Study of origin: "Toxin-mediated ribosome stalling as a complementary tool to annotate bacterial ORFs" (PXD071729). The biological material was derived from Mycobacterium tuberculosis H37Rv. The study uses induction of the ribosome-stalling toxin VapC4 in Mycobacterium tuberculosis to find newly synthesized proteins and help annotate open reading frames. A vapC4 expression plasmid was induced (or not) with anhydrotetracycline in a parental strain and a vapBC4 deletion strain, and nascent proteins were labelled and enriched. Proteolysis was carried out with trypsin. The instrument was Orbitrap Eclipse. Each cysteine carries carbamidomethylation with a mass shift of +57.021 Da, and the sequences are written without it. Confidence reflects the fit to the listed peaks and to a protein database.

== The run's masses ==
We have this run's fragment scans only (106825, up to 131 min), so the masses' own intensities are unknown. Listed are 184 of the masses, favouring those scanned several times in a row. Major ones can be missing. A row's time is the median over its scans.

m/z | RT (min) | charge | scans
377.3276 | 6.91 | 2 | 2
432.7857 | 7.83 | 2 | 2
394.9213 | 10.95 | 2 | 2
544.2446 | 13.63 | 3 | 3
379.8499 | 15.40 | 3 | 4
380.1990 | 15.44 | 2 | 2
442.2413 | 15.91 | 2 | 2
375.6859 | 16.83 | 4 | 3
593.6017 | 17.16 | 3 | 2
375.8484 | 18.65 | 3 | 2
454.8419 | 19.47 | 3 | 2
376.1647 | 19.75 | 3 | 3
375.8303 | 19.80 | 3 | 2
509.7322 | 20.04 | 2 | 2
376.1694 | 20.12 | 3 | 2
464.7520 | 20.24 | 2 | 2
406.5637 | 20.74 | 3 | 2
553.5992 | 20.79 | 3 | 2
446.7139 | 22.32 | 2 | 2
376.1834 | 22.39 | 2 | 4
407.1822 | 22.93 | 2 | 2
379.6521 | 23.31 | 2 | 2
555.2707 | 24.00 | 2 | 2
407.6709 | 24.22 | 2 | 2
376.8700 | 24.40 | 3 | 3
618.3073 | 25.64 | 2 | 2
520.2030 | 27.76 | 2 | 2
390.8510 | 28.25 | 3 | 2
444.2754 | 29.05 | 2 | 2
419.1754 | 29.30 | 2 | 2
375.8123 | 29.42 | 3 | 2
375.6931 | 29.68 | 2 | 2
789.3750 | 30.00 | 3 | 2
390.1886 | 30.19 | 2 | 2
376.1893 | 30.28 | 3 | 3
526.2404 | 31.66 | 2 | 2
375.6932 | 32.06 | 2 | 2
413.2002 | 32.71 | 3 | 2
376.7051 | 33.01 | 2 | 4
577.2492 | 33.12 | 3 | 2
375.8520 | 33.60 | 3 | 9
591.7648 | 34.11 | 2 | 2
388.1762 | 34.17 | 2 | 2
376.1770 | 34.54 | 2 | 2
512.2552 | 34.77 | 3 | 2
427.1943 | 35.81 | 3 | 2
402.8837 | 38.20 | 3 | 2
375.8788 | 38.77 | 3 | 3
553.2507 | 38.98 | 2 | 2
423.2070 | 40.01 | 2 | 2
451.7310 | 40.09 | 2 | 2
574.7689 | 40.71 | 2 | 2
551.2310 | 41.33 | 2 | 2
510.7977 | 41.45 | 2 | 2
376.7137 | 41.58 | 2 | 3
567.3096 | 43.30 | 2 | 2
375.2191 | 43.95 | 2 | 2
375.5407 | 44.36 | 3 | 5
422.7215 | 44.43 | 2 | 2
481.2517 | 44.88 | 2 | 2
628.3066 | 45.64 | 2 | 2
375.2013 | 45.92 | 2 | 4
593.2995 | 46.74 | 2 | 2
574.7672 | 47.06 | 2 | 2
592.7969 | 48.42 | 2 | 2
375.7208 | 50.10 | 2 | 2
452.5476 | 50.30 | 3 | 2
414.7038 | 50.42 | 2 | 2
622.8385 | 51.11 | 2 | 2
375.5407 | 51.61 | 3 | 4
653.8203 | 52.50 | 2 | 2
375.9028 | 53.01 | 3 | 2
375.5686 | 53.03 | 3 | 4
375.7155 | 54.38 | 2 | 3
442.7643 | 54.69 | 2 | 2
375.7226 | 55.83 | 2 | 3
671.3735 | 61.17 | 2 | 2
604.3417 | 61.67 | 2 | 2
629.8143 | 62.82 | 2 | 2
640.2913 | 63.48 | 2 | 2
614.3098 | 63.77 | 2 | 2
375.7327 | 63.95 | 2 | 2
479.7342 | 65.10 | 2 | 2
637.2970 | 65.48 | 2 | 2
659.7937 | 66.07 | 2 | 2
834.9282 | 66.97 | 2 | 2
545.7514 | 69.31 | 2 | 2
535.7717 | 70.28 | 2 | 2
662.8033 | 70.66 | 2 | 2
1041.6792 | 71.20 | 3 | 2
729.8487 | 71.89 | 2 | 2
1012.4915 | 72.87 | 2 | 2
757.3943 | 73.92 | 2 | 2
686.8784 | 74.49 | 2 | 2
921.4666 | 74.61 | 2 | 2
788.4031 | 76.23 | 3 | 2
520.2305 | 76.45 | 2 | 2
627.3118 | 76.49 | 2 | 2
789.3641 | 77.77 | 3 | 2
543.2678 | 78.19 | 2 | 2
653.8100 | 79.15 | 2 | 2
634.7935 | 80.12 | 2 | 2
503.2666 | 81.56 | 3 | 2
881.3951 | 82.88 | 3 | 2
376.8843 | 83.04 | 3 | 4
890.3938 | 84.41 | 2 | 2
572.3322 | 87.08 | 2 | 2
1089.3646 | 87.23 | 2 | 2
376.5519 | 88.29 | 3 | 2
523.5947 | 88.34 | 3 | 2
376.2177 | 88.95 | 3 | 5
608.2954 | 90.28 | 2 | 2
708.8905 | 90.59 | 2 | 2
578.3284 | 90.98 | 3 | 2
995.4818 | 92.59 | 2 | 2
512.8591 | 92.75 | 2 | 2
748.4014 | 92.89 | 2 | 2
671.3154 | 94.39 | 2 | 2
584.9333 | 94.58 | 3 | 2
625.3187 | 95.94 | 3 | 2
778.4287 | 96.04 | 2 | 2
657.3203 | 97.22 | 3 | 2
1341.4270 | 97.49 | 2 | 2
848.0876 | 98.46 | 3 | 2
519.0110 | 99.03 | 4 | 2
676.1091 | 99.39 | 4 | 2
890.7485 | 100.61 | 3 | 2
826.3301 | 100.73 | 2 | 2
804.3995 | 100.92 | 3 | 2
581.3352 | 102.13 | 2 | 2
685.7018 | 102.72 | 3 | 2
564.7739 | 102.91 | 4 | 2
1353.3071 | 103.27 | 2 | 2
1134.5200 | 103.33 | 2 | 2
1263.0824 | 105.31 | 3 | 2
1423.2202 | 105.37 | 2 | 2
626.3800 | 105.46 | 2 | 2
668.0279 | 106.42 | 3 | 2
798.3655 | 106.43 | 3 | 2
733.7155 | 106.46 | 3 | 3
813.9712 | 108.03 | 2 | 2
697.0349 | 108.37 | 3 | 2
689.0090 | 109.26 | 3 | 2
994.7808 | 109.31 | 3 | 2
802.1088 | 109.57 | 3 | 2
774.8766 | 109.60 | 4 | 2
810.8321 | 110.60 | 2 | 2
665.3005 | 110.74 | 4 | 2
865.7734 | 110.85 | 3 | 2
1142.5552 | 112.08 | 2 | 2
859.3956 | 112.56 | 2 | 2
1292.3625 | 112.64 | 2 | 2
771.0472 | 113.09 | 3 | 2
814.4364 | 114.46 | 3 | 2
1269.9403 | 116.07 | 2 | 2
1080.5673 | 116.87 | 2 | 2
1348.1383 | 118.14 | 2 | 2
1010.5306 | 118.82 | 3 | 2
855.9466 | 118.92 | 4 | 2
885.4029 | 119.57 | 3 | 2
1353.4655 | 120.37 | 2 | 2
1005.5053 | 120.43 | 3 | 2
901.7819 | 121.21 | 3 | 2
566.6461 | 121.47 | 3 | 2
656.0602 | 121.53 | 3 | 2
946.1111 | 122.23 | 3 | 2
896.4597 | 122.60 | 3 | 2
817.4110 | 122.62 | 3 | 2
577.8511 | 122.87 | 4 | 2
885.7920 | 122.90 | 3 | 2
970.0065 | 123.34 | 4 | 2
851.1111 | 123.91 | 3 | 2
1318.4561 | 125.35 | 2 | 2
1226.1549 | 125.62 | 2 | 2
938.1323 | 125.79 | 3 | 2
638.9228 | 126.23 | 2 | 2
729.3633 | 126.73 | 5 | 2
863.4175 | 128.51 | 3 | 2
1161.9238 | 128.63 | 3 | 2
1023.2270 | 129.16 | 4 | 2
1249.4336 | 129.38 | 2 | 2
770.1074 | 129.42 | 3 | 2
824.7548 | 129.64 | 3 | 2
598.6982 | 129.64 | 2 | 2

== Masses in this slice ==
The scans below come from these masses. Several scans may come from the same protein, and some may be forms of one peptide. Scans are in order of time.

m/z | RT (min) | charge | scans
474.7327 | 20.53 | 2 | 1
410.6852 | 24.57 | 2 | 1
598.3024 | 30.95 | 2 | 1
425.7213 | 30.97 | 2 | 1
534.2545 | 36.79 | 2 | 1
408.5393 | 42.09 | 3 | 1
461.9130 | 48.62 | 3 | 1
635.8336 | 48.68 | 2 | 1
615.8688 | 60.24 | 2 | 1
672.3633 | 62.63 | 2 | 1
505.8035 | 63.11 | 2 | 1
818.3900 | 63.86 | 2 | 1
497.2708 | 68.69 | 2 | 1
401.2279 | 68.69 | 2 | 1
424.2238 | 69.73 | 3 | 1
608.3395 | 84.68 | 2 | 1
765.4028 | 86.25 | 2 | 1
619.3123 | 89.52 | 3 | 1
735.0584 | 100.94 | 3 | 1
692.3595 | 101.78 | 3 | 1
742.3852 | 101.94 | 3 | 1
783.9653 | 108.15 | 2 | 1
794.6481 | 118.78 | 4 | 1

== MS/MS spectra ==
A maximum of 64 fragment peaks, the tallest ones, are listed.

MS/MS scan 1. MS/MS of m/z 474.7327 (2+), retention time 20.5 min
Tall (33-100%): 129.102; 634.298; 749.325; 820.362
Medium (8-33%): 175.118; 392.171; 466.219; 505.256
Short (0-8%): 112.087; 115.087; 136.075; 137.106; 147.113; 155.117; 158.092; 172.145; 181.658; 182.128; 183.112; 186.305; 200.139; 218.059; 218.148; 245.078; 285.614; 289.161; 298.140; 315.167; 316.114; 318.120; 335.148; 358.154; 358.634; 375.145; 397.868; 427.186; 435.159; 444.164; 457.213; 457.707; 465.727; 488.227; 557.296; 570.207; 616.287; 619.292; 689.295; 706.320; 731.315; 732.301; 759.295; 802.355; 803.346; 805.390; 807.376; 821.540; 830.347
Fragment assignments:
y1	175.118
y2	335.148
y3	392.171
y4	505.256
y5	634.298
y6	749.325
y7	820.362
b2	200.139
b3	315.167
b5	557.296
y1-NH3	158.092
y2-NH3	318.120
y3-NH3	375.145
y4-NH3	488.227
y5-H2O	616.287
y6-H2O	731.315
y6-NH3	732.301
y7-H2O	802.355
b2-H2O	182.128
b2-NH3	183.112
b3-NH3	298.140
b4-NH3	427.186
a2	172.145
parent-H2O++	465.727
parent-NH3++	466.219
internal GC	218.059
internal DE	245.078
internal ADE	316.114
immonium R-NH3	112.087
Top candidate: KADELGCR [99%]
Protein: Uncharacterized protein Rv1899c (Rv1899c, P9WK29) (or a close relative)

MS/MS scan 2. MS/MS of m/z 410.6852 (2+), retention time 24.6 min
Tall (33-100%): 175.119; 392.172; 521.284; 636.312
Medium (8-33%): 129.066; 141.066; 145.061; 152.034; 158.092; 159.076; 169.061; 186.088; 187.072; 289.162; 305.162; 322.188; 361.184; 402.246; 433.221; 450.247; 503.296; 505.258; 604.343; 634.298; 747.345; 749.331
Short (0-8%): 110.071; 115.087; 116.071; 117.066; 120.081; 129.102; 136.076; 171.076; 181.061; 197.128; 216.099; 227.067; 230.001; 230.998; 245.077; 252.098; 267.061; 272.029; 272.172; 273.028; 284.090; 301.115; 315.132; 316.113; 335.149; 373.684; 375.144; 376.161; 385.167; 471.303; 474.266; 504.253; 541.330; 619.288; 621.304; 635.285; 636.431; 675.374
Compared with scan 1, the neutral mass is about 128.10 Da lighter. Recurring here: scan 1's y1, y2, y3, y4, y5 and y6. Moved by the same mass: scan 1's b3 to 187.072 (b2 here).
Fragment assignments:
y1	175.119
y2	335.149
y3	392.172
y4	505.258
y5	634.298
y6	749.331
b2	187.072
b3	316.113
y1-NH3	158.092
y3-NH3	375.144
b2-H2O	169.061
a2	159.076
Top candidate: ADELGCR [99%]
Protein: Uncharacterized protein Rv1899c (Rv1899c, P9WK29) (or a close relative)
Probable second peptide in the scan: SGATTLGGR (2+), giving b2 145.061, b3 216.099, y3 289.162, y4 402.246, y5 503.296, y6 604.343, y7 675.374

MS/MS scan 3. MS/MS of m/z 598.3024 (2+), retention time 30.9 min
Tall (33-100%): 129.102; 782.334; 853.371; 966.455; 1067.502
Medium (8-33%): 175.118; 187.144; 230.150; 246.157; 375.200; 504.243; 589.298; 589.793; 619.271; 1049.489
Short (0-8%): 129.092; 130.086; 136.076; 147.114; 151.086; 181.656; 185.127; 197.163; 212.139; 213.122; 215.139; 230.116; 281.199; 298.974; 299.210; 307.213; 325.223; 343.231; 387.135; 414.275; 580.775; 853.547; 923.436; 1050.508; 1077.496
Fragment assignments:
y1	175.118
y2	246.157
y3	375.200
y4	504.243
y5	619.271
y6	782.334
y7	853.371
y8	966.455
y9	1067.502
b2	230.150
b3	343.231
b4	414.275
y9-H2O	1049.489
b2-H2O	212.139
b2-NH3	213.122
b3-H2O	325.223
parent-H2O++	589.298
parent-NH3++	589.793
internal IA	185.127
internal TI-CO	187.144
internal TI	215.139
immonium Y	136.076
Top candidate: KTIAYDEEAR [99%]
Protein: Chaperonin GroEL 2 (groEL2, P9WPE7)

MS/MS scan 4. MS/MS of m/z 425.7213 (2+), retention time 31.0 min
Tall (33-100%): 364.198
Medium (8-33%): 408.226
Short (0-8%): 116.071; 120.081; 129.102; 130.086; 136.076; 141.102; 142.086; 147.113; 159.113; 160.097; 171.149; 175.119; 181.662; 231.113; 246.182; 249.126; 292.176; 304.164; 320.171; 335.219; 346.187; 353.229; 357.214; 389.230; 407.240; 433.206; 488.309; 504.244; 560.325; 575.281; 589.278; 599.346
Fragment assignments:
y1	147.113
b5	575.281
y1-H2O	129.102
y1-NH3	130.086
y3-H2O	357.214
Top candidate: M(+15.99)EKAVEK [90%]
Protein: a variant or close relative of Chaperonin GroEL 2 (groEL2, P9WPE7)

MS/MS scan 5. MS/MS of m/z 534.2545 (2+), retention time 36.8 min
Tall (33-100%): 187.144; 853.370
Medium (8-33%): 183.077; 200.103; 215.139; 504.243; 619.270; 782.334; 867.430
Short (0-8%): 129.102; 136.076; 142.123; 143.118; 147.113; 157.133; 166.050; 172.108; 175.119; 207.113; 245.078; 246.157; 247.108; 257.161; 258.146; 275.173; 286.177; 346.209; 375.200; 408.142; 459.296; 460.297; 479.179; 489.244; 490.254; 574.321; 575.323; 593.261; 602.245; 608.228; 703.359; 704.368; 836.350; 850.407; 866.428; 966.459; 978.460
Against scan 3, the neutral mass is about 128.10 Da lighter. The peaks in common include scan 3's y1, y2, y3, y4, y5, y6, y7 and y8. Shifted by that mass: scan 3's b3 to 215.139 (b2 here), b4 to 286.177 (b3 here).
Fragment assignments:
y1	175.119
y2	246.157
y3	375.200
y4	504.243
y5	619.270
y6	782.334
y7	853.370
y8	966.459
b2	215.139
b3	286.177
y5-NH3	602.245
y7-NH3	836.350
a2	187.144
internal DE	245.078
internal YDE	408.142
internal AYDE	479.179
immonium Y	136.076
Top candidate: TIAYDEEAR [99%]
Protein: Chaperonin GroEL 2 (groEL2, P9WPE7)
Probable second peptide in the scan: AQYEDIAQK (2+), giving y1 147.113, b2 200.103, y2 275.173, y3 346.209, y4 459.296, y5 574.321, y6 703.359, y7 866.428

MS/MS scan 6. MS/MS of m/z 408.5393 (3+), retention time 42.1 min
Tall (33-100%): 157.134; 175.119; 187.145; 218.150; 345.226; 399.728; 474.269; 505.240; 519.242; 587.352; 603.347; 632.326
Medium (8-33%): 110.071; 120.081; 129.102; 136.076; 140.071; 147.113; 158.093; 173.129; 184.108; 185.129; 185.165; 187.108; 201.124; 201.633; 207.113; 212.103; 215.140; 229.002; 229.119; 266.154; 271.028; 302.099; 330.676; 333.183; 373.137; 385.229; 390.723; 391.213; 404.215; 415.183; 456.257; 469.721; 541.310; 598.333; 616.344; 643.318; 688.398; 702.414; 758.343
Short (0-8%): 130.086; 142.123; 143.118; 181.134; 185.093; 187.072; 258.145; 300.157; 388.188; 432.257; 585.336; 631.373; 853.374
Fragment assignments:
y1	175.119
y3++	201.633
y4++	266.154
y5++	330.676
y6++	388.188
y7++	469.721
y8++	505.240
b2	215.140
y1-NH3	158.093
y3-NH3	385.229
y5-NH3	643.318
y6-NH3	758.343
a2	187.145
immonium Y	136.076
Top candidate: TIAYDEEARR [99%]
Protein: Chaperonin GroEL 2 (groEL2, P9WPE7)

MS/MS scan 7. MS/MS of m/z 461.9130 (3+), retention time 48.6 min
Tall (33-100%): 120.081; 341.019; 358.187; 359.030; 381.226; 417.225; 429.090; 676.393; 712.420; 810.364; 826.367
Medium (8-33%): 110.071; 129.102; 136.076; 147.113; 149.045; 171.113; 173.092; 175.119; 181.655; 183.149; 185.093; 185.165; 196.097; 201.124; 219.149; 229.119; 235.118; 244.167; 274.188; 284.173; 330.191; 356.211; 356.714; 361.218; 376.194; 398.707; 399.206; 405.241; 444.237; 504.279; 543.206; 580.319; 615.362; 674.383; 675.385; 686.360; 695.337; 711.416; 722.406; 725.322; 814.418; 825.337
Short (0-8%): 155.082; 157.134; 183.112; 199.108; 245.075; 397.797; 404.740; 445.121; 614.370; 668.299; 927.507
Fragment assignments:
y1	175.119
y2	274.188
y3	361.218
y6	686.360
y7	814.418
y8	927.507
b2	245.075
y7-H2O++	398.707
immonium H	110.071
Top candidate: EDIVIQSTHSVR [90%]
Protein: Uncharacterized ABC transporter permease protein Rv0987 (Rv0987, O53900)

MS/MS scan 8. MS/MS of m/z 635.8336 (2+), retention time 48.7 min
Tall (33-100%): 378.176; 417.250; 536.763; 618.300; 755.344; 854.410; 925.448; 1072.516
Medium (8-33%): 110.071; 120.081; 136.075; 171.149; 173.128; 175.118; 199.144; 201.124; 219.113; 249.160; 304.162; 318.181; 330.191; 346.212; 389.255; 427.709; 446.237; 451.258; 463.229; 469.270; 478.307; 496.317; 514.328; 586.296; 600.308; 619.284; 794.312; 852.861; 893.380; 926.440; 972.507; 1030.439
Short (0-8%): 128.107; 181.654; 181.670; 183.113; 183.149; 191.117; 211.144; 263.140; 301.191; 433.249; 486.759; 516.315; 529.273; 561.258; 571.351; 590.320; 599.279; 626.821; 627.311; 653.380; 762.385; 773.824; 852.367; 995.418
Fragment assignments:
y1	175.118
y2	304.162
y4	446.237
y5	561.258
y7	755.344
y7++	378.176
y8	854.410
y8++	427.709
y9	925.448
y9++	463.229
y10	1072.516
y10++	536.763
y11++	586.296
b2	199.144
b3	346.212
b4	417.250
b5	516.315
b6	653.380
a2	171.149
a4	389.255
parent-H2O++	626.821
parent-NH3++	627.311
internal FA-CO	191.117
internal FA	219.113
internal VFA	318.181
immonium H	110.071
immonium F	120.081
Top candidate: VVFAVHGDAAER [99%]
Protein: Uncharacterized protein Rv1899c (Rv1899c, P9WK29) (or a close relative)

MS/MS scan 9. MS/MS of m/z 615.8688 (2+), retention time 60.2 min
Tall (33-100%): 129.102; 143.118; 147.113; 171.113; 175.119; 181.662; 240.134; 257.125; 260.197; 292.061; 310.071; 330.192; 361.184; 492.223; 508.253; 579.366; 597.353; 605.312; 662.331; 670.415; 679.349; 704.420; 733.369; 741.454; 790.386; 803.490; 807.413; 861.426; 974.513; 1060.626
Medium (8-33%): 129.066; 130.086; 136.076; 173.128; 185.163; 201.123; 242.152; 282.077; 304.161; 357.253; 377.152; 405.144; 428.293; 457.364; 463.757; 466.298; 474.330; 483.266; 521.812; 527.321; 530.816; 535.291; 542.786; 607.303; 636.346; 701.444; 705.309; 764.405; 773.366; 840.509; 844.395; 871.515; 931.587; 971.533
Fragment assignments:
y1	147.113
y2	260.197
y4	474.330
y6	704.420
y7	803.490
y8	931.587
y8++	466.298
y9	1060.626
y9++	530.816
b2	171.113
b5	527.321
b9	971.533
y1-H2O	129.102
y1-NH3	130.086
y9-H2O++	521.812
a2	143.118
Top candidate: AVEKVTETLLK [99%]
Protein: Chaperonin GroEL 2 (groEL2, P9WPE7)

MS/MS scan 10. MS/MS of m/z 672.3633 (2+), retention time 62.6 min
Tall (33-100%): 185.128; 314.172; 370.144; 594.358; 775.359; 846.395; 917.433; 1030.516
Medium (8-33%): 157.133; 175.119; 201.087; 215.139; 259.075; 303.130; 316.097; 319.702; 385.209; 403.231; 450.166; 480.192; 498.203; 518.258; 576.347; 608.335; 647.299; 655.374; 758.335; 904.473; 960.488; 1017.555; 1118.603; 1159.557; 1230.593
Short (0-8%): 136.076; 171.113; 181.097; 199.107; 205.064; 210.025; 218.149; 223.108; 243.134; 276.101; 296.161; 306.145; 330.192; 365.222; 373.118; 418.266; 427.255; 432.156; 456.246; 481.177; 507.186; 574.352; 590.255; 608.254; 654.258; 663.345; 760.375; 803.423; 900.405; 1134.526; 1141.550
Fragment assignments:
y2	218.149
y4	418.266
y6	574.352
y8	803.423
y9	904.473
y10	1017.555
y11	1118.603
y12++	608.335
Top candidate: GAPTITNDGVSIAK [90%]
Protein: Chaperonin GroEL 2 (groEL2, P9WPE7)

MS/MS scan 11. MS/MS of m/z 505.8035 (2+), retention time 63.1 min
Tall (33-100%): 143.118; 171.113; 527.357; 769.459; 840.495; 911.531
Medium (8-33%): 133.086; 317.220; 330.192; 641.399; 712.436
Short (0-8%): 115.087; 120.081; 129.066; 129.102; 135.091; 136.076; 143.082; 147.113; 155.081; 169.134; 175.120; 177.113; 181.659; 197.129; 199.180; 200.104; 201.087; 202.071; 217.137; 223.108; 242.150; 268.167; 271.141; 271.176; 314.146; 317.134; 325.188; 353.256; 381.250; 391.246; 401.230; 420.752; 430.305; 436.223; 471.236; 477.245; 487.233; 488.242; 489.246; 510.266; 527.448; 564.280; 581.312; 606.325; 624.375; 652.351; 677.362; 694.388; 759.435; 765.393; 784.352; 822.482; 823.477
Fragment assignments:
y1	147.113
y3	317.220
y4	430.305
y5	527.357
y6	641.399
y7	712.436
y8	769.459
y9	840.495
y9++	420.752
y10	911.531
b2	171.113
b3	242.150
b8	694.388
y1-H2O	129.102
y6-NH3	624.375
b7-NH3	564.280
b8-NH3	677.362
a2	143.118
internal AA-CO	115.087
internal AG	129.066
internal AA	143.082
internal AAG	200.104
internal PLG	268.167
internal AAGA	271.141
internal AGAN	314.146
internal NPL	325.188
internal PLGL	381.250
Top candidate: VAAGANPLGLK [99%]
Protein: Chaperonin GroEL 2 (groEL2, P9WPE7)

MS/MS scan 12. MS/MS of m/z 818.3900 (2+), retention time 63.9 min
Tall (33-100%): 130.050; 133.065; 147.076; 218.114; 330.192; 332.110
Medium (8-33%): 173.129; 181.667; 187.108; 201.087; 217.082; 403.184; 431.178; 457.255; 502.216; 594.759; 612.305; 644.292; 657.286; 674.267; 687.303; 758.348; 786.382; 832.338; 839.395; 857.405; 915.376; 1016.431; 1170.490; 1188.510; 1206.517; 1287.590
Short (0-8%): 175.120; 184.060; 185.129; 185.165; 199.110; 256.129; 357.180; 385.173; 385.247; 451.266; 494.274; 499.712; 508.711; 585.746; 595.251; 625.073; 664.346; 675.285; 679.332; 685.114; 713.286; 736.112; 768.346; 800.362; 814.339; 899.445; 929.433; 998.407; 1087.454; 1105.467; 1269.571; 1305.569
Fragment assignments:
y1	147.076
y2	218.114
b2	217.082
b3	332.110
b4	431.178
b5	502.216
b7	674.267
b9	832.338
b12	1105.467
b13	1206.517
y1-NH3	130.050
y2-NH3	201.087
b10-H2O	915.376
b12-H2O	1087.454
b13-H2O	1188.510
a4	403.184
internal LA	185.129
internal ATVL	385.247
Top candidate: TDDVAGDGTTTATVLAQ [99%]
Protein: Chaperonin GroEL 2 (groEL2, P9WPE7)

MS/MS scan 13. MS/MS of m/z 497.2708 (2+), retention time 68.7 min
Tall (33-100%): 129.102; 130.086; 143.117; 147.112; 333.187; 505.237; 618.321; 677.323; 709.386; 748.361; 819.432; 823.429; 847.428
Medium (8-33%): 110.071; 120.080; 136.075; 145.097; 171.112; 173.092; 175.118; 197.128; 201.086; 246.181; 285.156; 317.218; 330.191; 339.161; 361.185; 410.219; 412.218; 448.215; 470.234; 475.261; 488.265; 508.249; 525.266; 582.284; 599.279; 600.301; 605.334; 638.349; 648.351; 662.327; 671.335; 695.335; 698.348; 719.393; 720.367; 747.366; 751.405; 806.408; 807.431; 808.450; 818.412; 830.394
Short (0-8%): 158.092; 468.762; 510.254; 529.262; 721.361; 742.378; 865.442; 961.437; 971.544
Fragment assignments:
y1	147.112
y2	246.181
y3	317.218
y5	525.266
y6	638.349
y7	709.386
y8	823.429
y8++	412.218
y9++	468.762
b2	171.112
b3	285.156
b7	677.323
b8	748.361
b9	847.428
y1-H2O	129.102
y1-NH3	130.086
y8-NH3	806.408
b9-NH3	830.394
a2	143.117
a8	720.367
a9	819.432
parent-H2O++	488.265
Top candidate: GLNALADAVK plus a sodium ion in place of a proton (+21.982 Da), site not determined [90%]
Protein: Chaperonin GroEL 2 (groEL2, P9WPE7)

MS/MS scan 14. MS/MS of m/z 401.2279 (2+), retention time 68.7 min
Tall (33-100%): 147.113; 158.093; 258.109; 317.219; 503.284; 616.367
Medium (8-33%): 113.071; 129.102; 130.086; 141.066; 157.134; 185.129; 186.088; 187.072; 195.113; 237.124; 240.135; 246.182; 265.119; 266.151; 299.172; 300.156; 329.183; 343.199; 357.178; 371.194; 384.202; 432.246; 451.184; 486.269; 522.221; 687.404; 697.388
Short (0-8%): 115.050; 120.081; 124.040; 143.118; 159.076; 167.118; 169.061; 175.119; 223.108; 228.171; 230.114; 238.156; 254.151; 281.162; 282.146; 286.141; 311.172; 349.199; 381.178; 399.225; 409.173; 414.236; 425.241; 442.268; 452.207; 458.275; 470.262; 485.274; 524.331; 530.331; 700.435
Compared with scan 13, this peptide measures about 192.09 Da lighter. The peaks in common include that scan's y1, y2 and y3.
Fragment assignments:
y1	147.113
y2	246.182
y3	317.219
y4	432.246
y5	503.284
y6	616.367
y7	687.404
b2	186.088
b3	299.172
y1-H2O	129.102
y1-NH3	130.086
y2-H2O	228.171
y4-H2O	414.236
y5-H2O	485.274
b2-NH3	169.061
b3-H2O	281.162
b3-NH3	282.146
a2	158.093
internal AL-CO	157.134
internal AD-CO	159.076
internal AL	185.129
internal AD	187.072
internal ADA	258.109
internal DAV	286.141
internal LAD	300.156
internal ADAV	357.178
internal ALAD	371.194
Top candidate: NALADAVK [99%]
Protein: Chaperonin GroEL 2 (groEL2, P9WPE7)

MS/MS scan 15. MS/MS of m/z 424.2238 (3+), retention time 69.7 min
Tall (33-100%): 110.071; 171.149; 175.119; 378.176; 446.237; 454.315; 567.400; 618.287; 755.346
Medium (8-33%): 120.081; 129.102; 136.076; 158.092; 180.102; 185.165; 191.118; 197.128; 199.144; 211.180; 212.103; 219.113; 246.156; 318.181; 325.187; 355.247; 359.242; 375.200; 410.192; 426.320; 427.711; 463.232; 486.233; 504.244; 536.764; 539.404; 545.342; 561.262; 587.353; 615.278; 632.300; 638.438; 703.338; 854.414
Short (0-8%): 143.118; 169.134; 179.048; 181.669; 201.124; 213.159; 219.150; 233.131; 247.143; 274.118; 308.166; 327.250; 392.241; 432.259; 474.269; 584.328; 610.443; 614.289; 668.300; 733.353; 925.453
Same neutral mass as scan 8, in a different charge state, but 21 min later. The peaks in common include that scan's y5, y7, y7++, y8, y8++, y9, y9++ and y10++.
Fragment assignments:
y1	175.119
y3	375.200
y4	446.237
y5	561.262
y6	618.287
y7	755.346
y7++	378.176
y8	854.414
y8++	427.711
y9	925.453
y9++	463.232
y10++	536.764
b2	199.144
y1-NH3	158.092
a2	171.149
internal FA-CO	191.118
internal FA	219.113
internal VF-CO	219.150
internal VF	247.143
internal VFA	318.181
immonium H	110.071
immonium F	120.081
Top candidate: VVFAVHGDAAER [99%]
Protein: Uncharacterized protein Rv1899c (Rv1899c, P9WK29) (or a close relative)
Probable second peptide in the scan: RVVVLAQEEAR (3+), giving y2 246.156, b3 355.247, b4 454.315, y4 504.244, b5 567.400, y5 632.300, b6 638.438, y6 703.338

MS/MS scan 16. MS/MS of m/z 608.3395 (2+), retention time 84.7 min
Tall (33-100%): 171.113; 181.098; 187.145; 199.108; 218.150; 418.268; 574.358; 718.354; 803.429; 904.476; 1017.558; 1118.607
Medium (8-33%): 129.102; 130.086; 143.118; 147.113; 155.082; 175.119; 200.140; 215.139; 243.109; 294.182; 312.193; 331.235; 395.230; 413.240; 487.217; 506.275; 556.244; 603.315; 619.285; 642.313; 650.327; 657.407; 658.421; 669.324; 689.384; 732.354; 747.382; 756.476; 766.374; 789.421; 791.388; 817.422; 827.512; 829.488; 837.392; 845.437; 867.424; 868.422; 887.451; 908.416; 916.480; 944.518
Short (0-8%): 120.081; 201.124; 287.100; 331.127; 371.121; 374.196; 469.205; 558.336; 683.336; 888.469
Compared with scan 10, this peptide measures about 128.05 Da lighter. Shared peaks include that scan's y2, y4, y6, y8, y9, y10 and y11.
Fragment assignments:
y1	147.113
y2	218.150
y3	331.235
y4	418.268
y6	574.358
y7	689.384
y8	803.429
y9	904.476
y10	1017.558
y11	1118.607
b2	199.108
b3	312.193
b4	413.240
b6	642.313
y1-H2O	129.102
y1-NH3	130.086
y2-H2O	200.140
y2-NH3	201.124
y9-NH3	887.451
b2-H2O	181.098
b3-H2O	294.182
b4-H2O	395.230
b9-H2O	867.424
a2	171.113
internal TI-CO	187.145
internal TI	215.139
internal NDG	287.100
internal TND	331.127
b9-H2O M+1	868.422
Top candidate: PTITNDGVSIAK [90%]
Protein: Chaperonin GroEL 2 (groEL2, P9WPE7)

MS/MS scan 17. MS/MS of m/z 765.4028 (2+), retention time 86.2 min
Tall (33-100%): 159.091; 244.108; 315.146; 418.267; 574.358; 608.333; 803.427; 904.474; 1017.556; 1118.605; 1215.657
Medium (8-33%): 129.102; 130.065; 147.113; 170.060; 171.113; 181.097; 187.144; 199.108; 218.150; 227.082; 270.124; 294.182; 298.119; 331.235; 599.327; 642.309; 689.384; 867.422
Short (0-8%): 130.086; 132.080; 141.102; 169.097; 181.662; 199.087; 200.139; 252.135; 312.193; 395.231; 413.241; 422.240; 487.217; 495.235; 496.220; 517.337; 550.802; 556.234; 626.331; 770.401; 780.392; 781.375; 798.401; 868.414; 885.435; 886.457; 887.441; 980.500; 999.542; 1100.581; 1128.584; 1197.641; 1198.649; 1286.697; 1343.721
Against scan 10, this peptide measures about 186.08 Da heavier. The peaks in common include scan 10's y2, y4, y6, y8, y9, y10, y11 and y12++.
Fragment assignments:
y1	147.113
y2	218.150
y3	331.235
y4	418.267
y5	517.337
y6	574.358
y7	689.384
y8	803.427
y9	904.474
y10	1017.556
y11	1118.605
y12	1215.657
y12++	608.333
y13	1286.697
y14	1343.721
b2	244.108
b3	315.146
b6	626.331
y1-H2O	129.102
y1-NH3	130.086
y2-H2O	200.139
y9-H2O	886.457
y9-NH3	887.441
y10-H2O	999.542
y11-H2O++	550.802
y12-H2O	1197.641
y12-H2O++	599.327
b5-H2O	495.235
internal AP-CO	141.102
internal AP	169.097
internal PT-CO	171.113
internal PT-H2O	181.097
internal PT	199.108
internal PTI-H2O	294.182
internal PTI	312.193
internal PTIT	413.241
internal PTITND	642.309
immonium W	159.091
y12-H2O M+1	1198.649
Top candidate: WGAPTITNDGVSIAK [99%]
Protein: Chaperonin GroEL 2 (groEL2, P9WPE7)

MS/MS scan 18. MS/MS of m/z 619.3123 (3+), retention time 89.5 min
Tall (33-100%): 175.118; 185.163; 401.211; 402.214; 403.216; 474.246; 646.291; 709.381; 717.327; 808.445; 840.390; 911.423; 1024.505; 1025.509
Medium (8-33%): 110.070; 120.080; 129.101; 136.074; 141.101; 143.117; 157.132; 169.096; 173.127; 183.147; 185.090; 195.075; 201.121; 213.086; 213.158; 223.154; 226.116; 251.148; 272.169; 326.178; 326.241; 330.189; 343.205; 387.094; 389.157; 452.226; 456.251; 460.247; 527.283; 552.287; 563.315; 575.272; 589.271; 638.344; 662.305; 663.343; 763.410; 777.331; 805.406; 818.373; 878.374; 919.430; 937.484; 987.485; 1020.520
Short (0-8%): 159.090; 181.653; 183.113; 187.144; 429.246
Fragment assignments:
y1	175.118
y3	343.205
y4	474.246
y5	589.271
y6	646.291
y7	717.327
y8	818.373
y9	919.430
b2	169.096
b7	638.344
b8	709.381
b9	808.445
b10	937.484
y3-NH3	326.178
b11-H2O	1020.520
a2	141.101
Top candidate: APIGLGEAVETTAGDMPAR [99%]
Protein: Uncharacterized protein Rv1899c (Rv1899c, P9WK29) (or a close relative)
Probable second peptide in the scan: GLFGVECDVTDSDAVDR (3+), giving y4 460.247, y5 575.272, y6 662.305, y7 777.331, y8 878.374

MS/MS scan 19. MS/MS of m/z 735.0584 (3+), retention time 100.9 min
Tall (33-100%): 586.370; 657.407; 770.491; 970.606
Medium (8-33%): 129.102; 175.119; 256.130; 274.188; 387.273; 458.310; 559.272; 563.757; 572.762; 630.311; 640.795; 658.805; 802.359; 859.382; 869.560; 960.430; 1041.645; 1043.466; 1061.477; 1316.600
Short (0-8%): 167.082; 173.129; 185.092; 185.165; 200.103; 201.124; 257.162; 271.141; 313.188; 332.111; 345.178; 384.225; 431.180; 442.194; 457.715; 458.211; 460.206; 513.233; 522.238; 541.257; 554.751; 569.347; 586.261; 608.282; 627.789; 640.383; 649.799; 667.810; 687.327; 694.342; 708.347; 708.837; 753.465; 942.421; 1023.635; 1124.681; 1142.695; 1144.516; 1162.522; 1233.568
Fragment assignments:
y1	175.119
y2	274.188
y3	387.273
y4	458.310
y5	586.370
y6	657.407
y7	770.491
y8	869.560
y9	970.606
y10	1041.645
y11	1142.695
b3	345.178
b4	460.206
b5	559.272
b6	630.311
b7	687.327
b8	802.359
b9	859.382
b10	960.430
b11	1061.477
b12	1162.522
b13	1233.568
b14++	667.810
y2-NH3	257.162
y5-NH3	569.347
y6-NH3	640.383
y7-NH3	753.465
y10-H2O	1023.635
y11-H2O	1124.681
b4-H2O	442.194
b10-H2O	942.421
b11-H2O	1043.466
b11-H2O++	522.238
b12-H2O	1144.516
b12-H2O++	572.762
b13-H2O++	608.282
b14-H2O	1316.600
b14-H2O++	658.805
b15-NH3++	708.837
internal TV-CO	173.129
internal AQ	200.103
internal TV	201.124
internal AQA	271.141
internal LAQ	313.188
internal TDD	332.111
internal LAQA	384.225
internal TDDV	431.180
Top candidate: KTDDVAGDGTTTATVLAQALVR [99%]
Protein: Chaperonin GroEL 2 (groEL2, P9WPE7)

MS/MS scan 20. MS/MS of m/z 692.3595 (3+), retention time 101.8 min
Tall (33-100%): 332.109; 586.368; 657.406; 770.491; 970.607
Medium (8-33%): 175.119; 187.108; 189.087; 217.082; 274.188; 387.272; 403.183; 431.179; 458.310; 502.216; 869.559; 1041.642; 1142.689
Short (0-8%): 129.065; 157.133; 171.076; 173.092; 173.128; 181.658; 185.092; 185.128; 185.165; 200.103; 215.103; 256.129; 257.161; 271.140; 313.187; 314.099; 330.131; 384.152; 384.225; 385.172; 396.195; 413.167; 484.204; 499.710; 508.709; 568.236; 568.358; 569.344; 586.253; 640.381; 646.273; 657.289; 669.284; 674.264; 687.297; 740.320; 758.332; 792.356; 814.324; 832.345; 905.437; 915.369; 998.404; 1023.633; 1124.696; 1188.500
Compared with scan 19, this peptide measures about 128.10 Da lighter. Recurring here: scan 19's y4, y5, y6, y7, y8, y9, y10 and y11. Moved by the same mass: scan 19's b3 to 217.082 (b2 here), b4 to 332.109 (b3 here), b5 to 431.179 (b4 here), b6 to 502.216 (b5 here), b8 to 674.264 (b7 here).
Fragment assignments:
y1	175.119
y2	274.188
y3	387.272
y4	458.310
y5	586.368
y6	657.406
y7	770.491
y8	869.559
y9	970.607
y10	1041.642
y11	1142.689
b2	217.082
b3	332.109
b4	431.179
b5	502.216
b7	674.264
y2-NH3	257.161
y5-NH3	569.344
y6-NH3	640.381
y10-H2O	1023.633
b3-H2O	314.099
b4-H2O	413.167
b5-H2O	484.204
b9-H2O	814.324
b10-H2O	915.369
b13-H2O	1188.500
a2	189.087
a4	403.183
a7	646.273
internal AG	129.065
internal LA-CO	157.133
internal TA	173.092
internal LA	185.128
internal DV-CO	187.108
internal AQ	200.103
internal DV	215.103
internal AQA	271.140
internal LAQ	313.187
internal DDV	330.131
internal LAQA	384.225
Top candidate: TDDVAGDGTTTATVLAQALVR [99%]
Protein: Chaperonin GroEL 2 (groEL2, P9WPE7)

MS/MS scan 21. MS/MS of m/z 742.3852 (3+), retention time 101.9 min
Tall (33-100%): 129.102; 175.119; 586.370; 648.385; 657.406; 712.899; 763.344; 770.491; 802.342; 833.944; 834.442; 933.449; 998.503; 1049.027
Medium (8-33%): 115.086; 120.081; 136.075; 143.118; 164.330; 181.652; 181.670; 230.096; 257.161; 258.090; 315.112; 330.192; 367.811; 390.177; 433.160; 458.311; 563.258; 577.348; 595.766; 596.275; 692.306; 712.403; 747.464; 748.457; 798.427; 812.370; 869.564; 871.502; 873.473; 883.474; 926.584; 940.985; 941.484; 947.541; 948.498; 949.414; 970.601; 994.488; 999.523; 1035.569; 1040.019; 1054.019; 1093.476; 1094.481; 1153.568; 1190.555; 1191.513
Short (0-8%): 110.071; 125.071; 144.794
Fragment assignments: no ion series assigned
Top candidate: none found

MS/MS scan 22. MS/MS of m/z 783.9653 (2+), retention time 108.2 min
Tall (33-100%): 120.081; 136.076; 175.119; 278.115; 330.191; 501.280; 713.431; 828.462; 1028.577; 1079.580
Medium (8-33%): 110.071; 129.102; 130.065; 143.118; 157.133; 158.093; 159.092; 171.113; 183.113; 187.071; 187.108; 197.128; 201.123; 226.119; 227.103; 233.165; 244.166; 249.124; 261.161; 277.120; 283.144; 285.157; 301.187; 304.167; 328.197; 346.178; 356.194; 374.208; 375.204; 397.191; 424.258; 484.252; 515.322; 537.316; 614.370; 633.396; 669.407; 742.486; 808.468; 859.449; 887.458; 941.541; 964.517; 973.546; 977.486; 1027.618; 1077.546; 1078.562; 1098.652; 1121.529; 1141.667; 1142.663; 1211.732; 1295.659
Against scan 13, the neutral mass is about 573.39 Da heavier. Recurring here: that scan's b2 and b3. Moved by the same mass: that scan's y5 to 1098.652 (y11 here), y6 to 1211.732 (y12 here).
Fragment assignments:
y2	244.166
y3	301.187
y5	515.322
y7	742.486
y10	1027.618
y11	1098.652
y12	1211.732
b2	171.113
b3	285.157
b4	356.194
y1-H2O	129.102
a2	143.118
a4	328.197
Top candidate: GLNALADAVKVTLGPK [90%]
Protein: Chaperonin GroEL 2 (groEL2, P9WPE7)
Probable second peptide in the scan: GGYFISLDVLPGTAR (2+), giving y1 175.119, b3 278.115, y5 501.280, y7 713.431, y8 828.462, y9 941.541, y10 1028.577, y11 1141.667

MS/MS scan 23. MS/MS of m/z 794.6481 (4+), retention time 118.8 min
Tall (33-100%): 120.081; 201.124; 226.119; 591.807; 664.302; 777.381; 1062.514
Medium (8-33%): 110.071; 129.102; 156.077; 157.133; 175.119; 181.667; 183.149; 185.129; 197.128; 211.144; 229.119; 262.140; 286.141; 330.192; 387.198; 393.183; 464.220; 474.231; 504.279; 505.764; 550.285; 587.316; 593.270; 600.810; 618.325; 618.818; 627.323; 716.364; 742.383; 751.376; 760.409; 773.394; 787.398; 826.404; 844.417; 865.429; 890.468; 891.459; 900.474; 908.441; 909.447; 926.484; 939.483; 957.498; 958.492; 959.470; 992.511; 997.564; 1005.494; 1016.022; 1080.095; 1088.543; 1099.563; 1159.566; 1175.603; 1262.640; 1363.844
Fragment assignments:
y2	262.140
y3	393.183
y4	464.220
y5	593.270
y6	664.302
y7	777.381
y8	890.468
y9	1005.494
y10	1062.514
y11	1175.603
y12	1262.640
b2	229.119
b7	844.417
b8	957.498
b10	1099.563
b10++	550.285
b11++	600.810
y1-H2O	129.102
y18-H2O++	908.441
b7-H2O	826.404
b8-H2O	939.483
b9-H2O++	505.764
b11-H2O++	591.807
b12-H2O++	627.323
a2	201.124
internal IA-CO	157.133
internal IA	185.129
internal IGD	286.141
Top candidate: EVETKEQIAATAAISAGDQSIGDLIAEAMDK [99%]
Protein: Chaperonin GroEL 2 (groEL2, P9WPE7)

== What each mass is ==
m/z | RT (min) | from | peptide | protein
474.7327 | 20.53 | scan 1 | KADELGCR | Rv1899c (or a close relative)
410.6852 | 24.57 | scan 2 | ADELGCR | Rv1899c (or a close relative)
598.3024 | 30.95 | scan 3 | KTIAYDEEAR | groEL2
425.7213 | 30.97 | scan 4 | M(+15.99)EKAVEK | a variant or close relative of groEL2
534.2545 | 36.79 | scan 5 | TIAYDEEAR | groEL2
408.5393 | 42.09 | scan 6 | TIAYDEEARR | groEL2
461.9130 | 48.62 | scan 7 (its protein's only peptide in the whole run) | EDIVIQSTHSVR | Rv0987 (rests on one peptide)
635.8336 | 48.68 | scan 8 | VVFAVHGDAAER | Rv1899c (or a close relative)
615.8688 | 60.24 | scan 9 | AVEKVTETLLK | groEL2
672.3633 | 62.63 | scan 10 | GAPTITNDGVSIAK | groEL2
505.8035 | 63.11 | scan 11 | VAAGANPLGLK | groEL2
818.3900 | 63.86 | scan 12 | TDDVAGDGTTTATVLAQ | groEL2
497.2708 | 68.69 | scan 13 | GLNALADAVK and a sodium ion in place of a proton (+21.982 Da), position not fixed by the fragments | groEL2
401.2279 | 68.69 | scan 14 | NALADAVK | groEL2
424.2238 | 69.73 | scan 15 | VVFAVHGDAAER | Rv1899c (or a close relative)
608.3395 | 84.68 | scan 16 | PTITNDGVSIAK | groEL2
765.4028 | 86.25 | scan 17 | WGAPTITNDGVSIAK | groEL2
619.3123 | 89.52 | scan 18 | APIGLGEAVETTAGDMPAR | Rv1899c (or a close relative)
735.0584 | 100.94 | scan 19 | KTDDVAGDGTTTATVLAQALVR | groEL2
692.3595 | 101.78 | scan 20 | TDDVAGDGTTTATVLAQALVR | groEL2
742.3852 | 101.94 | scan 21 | unknown | -
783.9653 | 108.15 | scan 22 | GLNALADAVKVTLGPK | groEL2
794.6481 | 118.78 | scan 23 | EVETKEQIAATAAISAGDQSIGDLIAEAMDK | groEL2

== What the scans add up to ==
- Scans 1, 2, 8, 15 and 18: 4 peptides of Uncharacterized protein Rv1899c (Rv1899c, P9WK29). These scans cover residues 241-259, 288-295 and 333-344 of its 359 residues. Each could also come from a close relative.
- Scans 3, 4, 5, 6, 9, 10, 11, 12, 13, 14, 16, 17, 19, 20, 22 and 23: 16 peptides of Chaperonin GroEL 2 (groEL2, P9WPE7) or of its close relatives.